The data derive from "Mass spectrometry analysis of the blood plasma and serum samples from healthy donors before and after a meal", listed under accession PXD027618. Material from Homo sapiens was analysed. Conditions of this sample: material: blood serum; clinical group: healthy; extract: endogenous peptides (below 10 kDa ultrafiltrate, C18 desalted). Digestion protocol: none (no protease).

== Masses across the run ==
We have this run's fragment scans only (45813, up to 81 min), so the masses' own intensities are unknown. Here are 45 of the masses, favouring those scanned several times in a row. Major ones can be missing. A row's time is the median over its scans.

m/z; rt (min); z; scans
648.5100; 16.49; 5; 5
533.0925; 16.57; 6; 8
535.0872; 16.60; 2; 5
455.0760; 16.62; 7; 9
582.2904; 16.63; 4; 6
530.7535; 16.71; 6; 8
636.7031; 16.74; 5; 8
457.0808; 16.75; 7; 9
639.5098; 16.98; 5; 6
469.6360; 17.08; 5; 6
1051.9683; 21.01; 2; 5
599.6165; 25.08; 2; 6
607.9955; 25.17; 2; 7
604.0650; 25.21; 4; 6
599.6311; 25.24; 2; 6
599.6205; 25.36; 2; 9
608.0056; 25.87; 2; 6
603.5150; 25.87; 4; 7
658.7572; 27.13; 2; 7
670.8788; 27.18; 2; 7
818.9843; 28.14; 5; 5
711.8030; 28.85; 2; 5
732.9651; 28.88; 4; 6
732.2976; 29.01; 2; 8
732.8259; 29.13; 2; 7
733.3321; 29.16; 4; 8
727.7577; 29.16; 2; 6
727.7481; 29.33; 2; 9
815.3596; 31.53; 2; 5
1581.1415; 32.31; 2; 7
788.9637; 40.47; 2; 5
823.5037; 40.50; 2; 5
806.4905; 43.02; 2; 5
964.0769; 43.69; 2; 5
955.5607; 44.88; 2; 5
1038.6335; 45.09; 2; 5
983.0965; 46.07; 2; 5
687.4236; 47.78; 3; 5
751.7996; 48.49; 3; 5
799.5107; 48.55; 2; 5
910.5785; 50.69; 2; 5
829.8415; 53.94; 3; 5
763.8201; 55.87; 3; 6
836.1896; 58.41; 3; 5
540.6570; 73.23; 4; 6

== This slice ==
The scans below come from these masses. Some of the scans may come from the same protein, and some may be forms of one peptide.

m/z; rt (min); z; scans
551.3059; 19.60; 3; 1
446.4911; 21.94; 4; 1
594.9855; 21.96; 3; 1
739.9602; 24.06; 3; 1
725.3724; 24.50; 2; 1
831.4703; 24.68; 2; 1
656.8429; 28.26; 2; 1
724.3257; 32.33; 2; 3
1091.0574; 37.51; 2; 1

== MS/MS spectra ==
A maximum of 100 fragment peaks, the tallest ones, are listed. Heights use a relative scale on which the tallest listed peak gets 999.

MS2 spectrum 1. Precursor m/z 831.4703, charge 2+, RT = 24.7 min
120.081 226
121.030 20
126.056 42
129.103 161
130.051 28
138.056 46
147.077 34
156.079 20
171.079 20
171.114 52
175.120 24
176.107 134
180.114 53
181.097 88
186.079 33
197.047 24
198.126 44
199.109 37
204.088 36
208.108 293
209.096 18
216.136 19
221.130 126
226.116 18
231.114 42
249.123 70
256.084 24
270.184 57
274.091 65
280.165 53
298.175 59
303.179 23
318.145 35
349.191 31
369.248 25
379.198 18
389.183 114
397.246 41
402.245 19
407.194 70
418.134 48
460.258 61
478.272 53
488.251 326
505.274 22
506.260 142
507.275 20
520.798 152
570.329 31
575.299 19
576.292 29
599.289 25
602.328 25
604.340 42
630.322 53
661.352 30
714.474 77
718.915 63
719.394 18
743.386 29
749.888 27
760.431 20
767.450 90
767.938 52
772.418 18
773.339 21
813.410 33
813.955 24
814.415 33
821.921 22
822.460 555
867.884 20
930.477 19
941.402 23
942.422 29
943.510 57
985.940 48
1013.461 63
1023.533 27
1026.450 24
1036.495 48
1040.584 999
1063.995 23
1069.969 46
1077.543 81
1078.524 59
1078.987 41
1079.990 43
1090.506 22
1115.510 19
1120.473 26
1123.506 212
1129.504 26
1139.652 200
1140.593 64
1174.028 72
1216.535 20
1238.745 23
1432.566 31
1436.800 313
Best candidate: QPPTVVPGGDLAKVQR, 0.99
Source protein: Tubulin alpha-1A chain (TUBA1A, Q71U36) (or a close relative)
Fragment assignments: 1040.584 y10+, 822.460 precursor-H2O++, 1436.800 y14+, 208.108 b2-H2O+, 1139.652 y11+, 520.798 y10++, 506.260 b5-NH3+, 767.450 y15++, 181.097 internal PT-H2O, 714.474 y6+, 407.194 b4-NH3+, 718.915 y14++, 298.175 internal PTV, 943.510 y9+, 280.165 internal PTV-H2O, 767.938 y15++ isotope, 171.114 internal PT-CO, 198.126 a2+, 604.340 b6-H2O+, 397.246 internal PTVV, 199.109 internal PT, 570.329 y11++, 1023.533 y10-NH3+, 175.120 y1+, 1238.745 y12+, 303.179 y2+, 505.274 b5-H2O+, 930.477 b10-H2O+, 402.245 y3+, 209.096 b2-NH3+, 719.394 b7+, 226.116 b2+
Likely interfering peptide: FTSSTSYNRGDSTFESKSYKMA (3+), giving 249.123 b2+, 349.191 y3+, 599.289 y5+, 814.415 y7+, 1216.535 b11+

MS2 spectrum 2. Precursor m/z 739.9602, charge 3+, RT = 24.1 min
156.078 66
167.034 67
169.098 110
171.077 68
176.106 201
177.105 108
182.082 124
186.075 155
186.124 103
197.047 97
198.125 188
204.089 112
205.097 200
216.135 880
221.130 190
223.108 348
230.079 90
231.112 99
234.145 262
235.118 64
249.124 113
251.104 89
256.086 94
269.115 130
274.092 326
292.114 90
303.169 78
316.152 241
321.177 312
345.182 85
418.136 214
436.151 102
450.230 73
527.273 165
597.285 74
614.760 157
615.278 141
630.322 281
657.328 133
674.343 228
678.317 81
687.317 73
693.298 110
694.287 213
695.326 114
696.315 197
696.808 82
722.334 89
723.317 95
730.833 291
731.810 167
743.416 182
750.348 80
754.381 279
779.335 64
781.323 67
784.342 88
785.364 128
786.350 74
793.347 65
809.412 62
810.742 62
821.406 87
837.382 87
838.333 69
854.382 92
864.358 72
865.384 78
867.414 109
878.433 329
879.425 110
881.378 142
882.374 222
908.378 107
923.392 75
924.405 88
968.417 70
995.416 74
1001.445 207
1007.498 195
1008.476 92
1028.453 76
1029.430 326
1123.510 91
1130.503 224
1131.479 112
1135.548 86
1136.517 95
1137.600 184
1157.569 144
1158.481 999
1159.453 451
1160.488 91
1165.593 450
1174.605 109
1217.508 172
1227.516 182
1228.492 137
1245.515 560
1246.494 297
Best candidate: none found
Seems to contain ions of: NDNEEGFFSARGH (2+), giving 156.078 y1+, 230.079 b2+, 527.273 y5+, 674.343 y6+, 821.406 y7+, 878.433 y8+, 1136.517 y10+

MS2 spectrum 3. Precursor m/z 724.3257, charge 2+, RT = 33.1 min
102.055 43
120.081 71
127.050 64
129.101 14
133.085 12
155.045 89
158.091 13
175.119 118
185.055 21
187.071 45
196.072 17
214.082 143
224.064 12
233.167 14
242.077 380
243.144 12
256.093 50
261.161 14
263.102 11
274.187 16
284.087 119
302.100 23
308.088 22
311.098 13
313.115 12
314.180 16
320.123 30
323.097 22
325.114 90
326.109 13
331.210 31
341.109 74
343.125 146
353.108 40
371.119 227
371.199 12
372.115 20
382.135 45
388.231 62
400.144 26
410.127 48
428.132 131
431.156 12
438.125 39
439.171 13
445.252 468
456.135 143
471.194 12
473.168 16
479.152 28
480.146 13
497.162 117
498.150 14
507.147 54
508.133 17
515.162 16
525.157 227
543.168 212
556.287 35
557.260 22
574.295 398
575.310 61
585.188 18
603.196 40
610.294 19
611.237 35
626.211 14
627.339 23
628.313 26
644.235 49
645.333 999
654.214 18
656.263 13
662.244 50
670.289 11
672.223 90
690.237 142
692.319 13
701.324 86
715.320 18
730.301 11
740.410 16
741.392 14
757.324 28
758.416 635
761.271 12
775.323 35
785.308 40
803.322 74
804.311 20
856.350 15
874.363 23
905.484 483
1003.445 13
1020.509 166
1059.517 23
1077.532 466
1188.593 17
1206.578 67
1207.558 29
Best candidate: KLVSSENFDDYM, 0.45
Source protein: Myelin P2 protein (PMP2, P02689) (or a close relative), if the peptide is right
Fragment assignments: 758.416 b7+, 905.484 b8+, 525.157 y4-H2O+, 543.168 y4+, 1020.509 b9+, 690.237 y5+, 428.132 y3+, 672.223 y5-H2O+, 120.081 F immonium, 410.127 y3-H2O+, 102.055 E immonium, 627.339 b6-NH3+, 804.311 y6+, 715.320 precursor-H2O++, 314.180 b6-NH3++, 740.410 b7-H2O+, 741.392 b7-NH3+, 1003.445 b9-NH3+, 313.115 y2+, 371.199 b7-NH3++

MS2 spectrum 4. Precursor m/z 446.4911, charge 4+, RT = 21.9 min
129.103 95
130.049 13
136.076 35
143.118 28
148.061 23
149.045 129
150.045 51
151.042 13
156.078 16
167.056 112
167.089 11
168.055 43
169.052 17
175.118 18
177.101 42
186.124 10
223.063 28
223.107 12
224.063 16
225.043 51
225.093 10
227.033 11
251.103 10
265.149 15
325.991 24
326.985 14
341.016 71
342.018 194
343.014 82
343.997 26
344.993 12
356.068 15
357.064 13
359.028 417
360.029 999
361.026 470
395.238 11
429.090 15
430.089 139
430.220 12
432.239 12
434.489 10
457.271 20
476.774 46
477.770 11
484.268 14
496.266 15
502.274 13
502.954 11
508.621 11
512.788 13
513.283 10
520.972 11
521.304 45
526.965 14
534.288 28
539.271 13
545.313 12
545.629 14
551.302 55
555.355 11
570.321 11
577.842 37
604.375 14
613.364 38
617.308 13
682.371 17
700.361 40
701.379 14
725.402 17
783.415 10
Best candidate: MERLSVDYGKKSKLE, 0.90
Source protein: Tubulin alpha-1A chain (TUBA1A, Q71U36) (or a close relative)
Fragment assignments: 551.302 y14+++, 476.774 y8++, 136.076 Y immonium, 534.288 y9++, 148.061 y1+, 604.375 y5+, 617.308 b5+, 130.049 y1-H2O+, 395.238 y7++, 186.124 y3-H2O++

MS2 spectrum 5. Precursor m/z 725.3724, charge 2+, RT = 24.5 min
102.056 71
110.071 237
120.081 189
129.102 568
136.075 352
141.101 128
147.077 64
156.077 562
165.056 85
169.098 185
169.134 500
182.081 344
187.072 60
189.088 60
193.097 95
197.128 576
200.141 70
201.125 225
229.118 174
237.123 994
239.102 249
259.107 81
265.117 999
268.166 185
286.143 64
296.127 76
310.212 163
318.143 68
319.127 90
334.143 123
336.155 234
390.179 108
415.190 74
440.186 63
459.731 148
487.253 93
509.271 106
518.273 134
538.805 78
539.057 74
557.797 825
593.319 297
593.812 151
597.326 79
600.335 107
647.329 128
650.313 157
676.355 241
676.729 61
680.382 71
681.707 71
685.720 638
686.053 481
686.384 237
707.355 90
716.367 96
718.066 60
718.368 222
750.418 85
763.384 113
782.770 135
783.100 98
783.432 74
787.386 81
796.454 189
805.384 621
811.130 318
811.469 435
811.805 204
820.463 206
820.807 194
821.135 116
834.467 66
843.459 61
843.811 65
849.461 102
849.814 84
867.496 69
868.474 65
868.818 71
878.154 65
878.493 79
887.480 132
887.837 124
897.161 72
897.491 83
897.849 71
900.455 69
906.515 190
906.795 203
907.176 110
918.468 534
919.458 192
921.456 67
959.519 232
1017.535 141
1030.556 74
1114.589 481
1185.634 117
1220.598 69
Best candidate: TYAPVISAEKAYH, 0.99
Source protein: Tubulin alpha-1A chain (TUBA1A, Q71U36) (or a close relative)
Fragment assignments: 265.117 b2+, 237.123 a2+, 557.797 y10++, 805.384 y7+, 156.077 y1+, 918.468 y8+, 1114.589 y10+, 136.075 Y immonium, 593.319 y11++, 110.071 H immonium, 336.155 b3+, 919.458 y8+ isotope, 268.166 internal APV, 310.212 internal PVI, 593.812 y11++ isotope, 459.731 y8++, 1017.535 y9+, 518.273 y4+, 1185.634 y11+, 390.179 y3+, 509.271 y9++, 716.367 precursor-H2O++, 787.386 y7-H2O+, 597.326 internal PVISAE, 415.190 b4-H2O+, 102.056 E immonium, 900.455 y8-H2O+, 318.143 b3-H2O+

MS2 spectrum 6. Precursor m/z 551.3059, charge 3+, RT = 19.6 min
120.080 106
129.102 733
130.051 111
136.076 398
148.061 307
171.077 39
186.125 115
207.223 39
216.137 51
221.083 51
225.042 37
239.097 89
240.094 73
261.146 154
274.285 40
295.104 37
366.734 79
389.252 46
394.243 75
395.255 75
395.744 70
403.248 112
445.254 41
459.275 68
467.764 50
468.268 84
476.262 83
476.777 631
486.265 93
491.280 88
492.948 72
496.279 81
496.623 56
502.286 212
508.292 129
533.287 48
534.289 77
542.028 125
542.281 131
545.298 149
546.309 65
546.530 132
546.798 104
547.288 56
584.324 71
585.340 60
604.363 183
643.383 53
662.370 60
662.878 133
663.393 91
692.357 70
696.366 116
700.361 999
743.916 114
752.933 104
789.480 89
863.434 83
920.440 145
Relative to scan 4, the neutral mass is about 131.04 Da lighter. Recurring here: scan 4's y1+, y5+, y8++ and y9++. Moved by the same mass: that scan's b5+ to 486.265 (b4+ here).
Best candidate: ERLSVDYGKKSKLE, 0.99
Source protein: Tubulin alpha-1A chain (TUBA1A, Q71U36) (or a close relative)
Fragment assignments: 700.361 b6+, 476.777 y8++, 136.076 Y immonium, 148.061 y1+, 604.363 y5+, 261.146 y2+, 545.298 precursor-H2O+++, 920.440 b8+, 508.292 y13+++, 696.366 b12++, 186.125 y3-H2O++, 743.916 b13-H2O++, 130.051 y1-H2O+, 752.933 b13++, 486.265 b4+, 789.480 y7+, 468.268 b4-H2O+, 476.262 y4+, 863.434 b7+, 366.734 y6++, 534.289 y9++, 395.255 y7++, 585.340 b5+, 216.137 internal KS, 467.764 y8-H2O++, 389.252 y3+

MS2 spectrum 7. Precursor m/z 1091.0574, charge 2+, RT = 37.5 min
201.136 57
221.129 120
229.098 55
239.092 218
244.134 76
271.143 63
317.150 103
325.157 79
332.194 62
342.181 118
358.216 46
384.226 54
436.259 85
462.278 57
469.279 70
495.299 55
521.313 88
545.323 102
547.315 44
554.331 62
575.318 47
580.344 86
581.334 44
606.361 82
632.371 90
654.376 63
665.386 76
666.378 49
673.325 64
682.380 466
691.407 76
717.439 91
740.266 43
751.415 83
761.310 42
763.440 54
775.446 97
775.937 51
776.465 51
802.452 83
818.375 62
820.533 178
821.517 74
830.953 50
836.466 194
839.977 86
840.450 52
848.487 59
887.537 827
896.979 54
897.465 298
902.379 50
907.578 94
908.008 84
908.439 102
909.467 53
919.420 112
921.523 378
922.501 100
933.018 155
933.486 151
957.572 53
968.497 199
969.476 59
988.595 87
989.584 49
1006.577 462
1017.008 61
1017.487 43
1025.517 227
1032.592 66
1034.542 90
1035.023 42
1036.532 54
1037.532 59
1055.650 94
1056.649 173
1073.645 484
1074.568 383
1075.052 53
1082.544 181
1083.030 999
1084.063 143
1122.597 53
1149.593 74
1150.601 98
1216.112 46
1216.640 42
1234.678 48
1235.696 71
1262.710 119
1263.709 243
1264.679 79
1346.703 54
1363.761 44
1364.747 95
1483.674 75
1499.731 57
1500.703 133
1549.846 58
Best candidate: RQLFHPEQLITGKEDAANN, 0.75 or RQIFHPEQLITGKEDAANN, 0.10
The sequence fits with Ile and with Leu.
Source protein: Tubulin alpha-1A chain (TUBA1A, Q71U36) (or a close relative)
Fragment assignments (top candidate): 682.380 b5+, 1082.544 precursor-NH3++, 1262.710 b10+, 919.420 y9+, 545.323 b4+, 818.375 y8+, 1037.532 b8+ isotope, 1499.731 y14+, 229.098 y2-H2O+, 1036.532 b8+, 1346.703 b11-NH3+, 896.979 b15++, 830.953 b14-NH3++, 902.379 y9-NH3+, 575.318 b9++, 1363.761 b11+

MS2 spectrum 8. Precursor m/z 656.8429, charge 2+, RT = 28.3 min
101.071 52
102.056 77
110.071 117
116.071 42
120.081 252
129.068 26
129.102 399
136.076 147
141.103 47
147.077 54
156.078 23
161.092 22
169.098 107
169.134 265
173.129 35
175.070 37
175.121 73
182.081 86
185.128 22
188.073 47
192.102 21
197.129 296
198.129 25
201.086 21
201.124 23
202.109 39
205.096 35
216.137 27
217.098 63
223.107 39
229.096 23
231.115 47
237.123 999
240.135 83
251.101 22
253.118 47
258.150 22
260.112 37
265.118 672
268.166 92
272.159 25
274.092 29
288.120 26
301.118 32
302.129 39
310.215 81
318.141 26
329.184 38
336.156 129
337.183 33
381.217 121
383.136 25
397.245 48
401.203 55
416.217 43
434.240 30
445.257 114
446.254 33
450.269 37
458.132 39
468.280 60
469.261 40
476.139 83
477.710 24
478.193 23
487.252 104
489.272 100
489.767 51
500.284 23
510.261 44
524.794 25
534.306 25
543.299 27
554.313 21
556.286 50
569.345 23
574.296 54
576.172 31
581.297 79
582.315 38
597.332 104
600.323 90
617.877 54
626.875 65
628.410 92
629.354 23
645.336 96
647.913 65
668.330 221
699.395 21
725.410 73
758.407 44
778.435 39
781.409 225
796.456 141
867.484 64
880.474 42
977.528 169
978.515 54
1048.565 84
Compared with scan 5, this peptide measures about 137.06 Da lighter. Shared peaks include that scan's b2+ and b3+. Shifted by that mass: scan 5's y3+ to 253.118 (y2+ here), y4+ to 381.217 (y3+ here), y7+ to 668.330 (y6+ here), y8+ to 781.409 (y7+ here), y9+ to 880.474 (y8+ here).
Best candidate: TYAPVISAEKAY, 0.99
Source protein: Tubulin alpha-1A chain (TUBA1A, Q71U36) (or a close relative)
Fragment assignments: 237.123 a2+, 265.118 b2+, 197.129 internal PV, 169.134 internal PV-CO, 781.409 y7+, 668.330 y6+, 977.528 y9+, 136.076 Y immonium, 336.156 b3+, 381.217 y3+, 169.098 internal AP, 597.332 internal PVISAE, 489.272 y9++, 268.166 internal APV, 182.081 y1+, 1048.565 y10+, 310.215 internal PVI, 581.297 y5+, 102.056 E immonium, 468.280 internal PVISA, 401.203 internal ISAE, 489.767 y9++ isotope, 397.245 internal PVIS, 253.118 y2+, 141.103 internal AP-CO, 510.261 y4+, 416.217 internal SAEK, 880.474 y8+, 329.184 internal AEK, 173.129 internal IS-CO, 288.120 internal SAE, 318.141 b3-H2O+, 198.129 internal PV isotope, 524.794 y10++, 272.159 internal ISA, 201.124 internal IS, 201.086 internal AE

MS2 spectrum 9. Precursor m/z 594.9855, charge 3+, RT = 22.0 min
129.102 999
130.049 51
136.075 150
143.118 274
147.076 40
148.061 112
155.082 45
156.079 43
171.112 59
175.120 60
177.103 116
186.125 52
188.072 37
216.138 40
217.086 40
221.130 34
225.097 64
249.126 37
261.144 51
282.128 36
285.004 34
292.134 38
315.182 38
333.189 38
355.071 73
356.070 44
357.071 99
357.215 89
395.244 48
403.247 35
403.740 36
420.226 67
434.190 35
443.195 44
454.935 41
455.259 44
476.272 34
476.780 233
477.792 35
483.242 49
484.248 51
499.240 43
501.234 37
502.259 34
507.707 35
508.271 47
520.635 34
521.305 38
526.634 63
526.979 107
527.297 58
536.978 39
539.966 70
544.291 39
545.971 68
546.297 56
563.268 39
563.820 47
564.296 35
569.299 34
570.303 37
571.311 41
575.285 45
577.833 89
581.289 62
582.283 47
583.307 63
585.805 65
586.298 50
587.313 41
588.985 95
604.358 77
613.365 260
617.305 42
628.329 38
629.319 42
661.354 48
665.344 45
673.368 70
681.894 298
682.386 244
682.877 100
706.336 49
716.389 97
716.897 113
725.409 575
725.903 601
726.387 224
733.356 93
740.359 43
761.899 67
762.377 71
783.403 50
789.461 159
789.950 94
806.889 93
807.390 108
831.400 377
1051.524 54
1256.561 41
The same neutral mass as scan 4, in a different charge state and at about the same time. Recurring here: that scan's b5+, y1+, y7++ and y8++.
Best candidate: MERLSVDYGKKSKLE, 0.99
Source protein: Tubulin alpha-1A chain (TUBA1A, Q71U36) (or a close relative)
Fragment assignments: 831.400 b7+, 476.780 y8++, 789.461 y7+, 136.075 Y immonium, 148.061 y1+, 716.389 b6+, 588.985 precursor-H2O+++, 604.358 y5+, 761.899 b13++, 581.289 b10-H2O++, 130.049 y1-H2O+, 261.144 y2+, 395.244 y7++, 617.305 b5+, 476.272 y4+

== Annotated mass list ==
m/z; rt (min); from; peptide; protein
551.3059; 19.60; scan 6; ERLSVDYGKKSKLE; TUBA1A (or a close relative)
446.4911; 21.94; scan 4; MERLSVDYGKKSKLE; TUBA1A (or a close relative)
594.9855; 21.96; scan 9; MERLSVDYGKKSKLE; TUBA1A (or a close relative)
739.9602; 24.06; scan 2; not assigned; -
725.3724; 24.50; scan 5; TYAPVISAEKAYH; TUBA1A (or a close relative)
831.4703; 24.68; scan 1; QPPTVVPGGDLAKVQR; TUBA1A (or a close relative)
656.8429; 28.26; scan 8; TYAPVISAEKAY; TUBA1A (or a close relative)
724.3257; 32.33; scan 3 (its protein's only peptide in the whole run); KLVSSENFDDYM (only a guess); PMP2 (or a close relative), if the peptide is right (rests on one peptide)
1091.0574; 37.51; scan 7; RQLFHPEQLITGKEDAANN (I or L uncertain); TUBA1A (or a close relative)

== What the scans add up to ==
- Scans 1, 4, 5, 6, 7, 8 and 9: 6 peptides of Tubulin alpha-1A chain (TUBA1A, Q71U36). These scans cover residues 84-102, 154-168, 271-283 and 358-373 of its 451 residues. Each could also come from a close relative.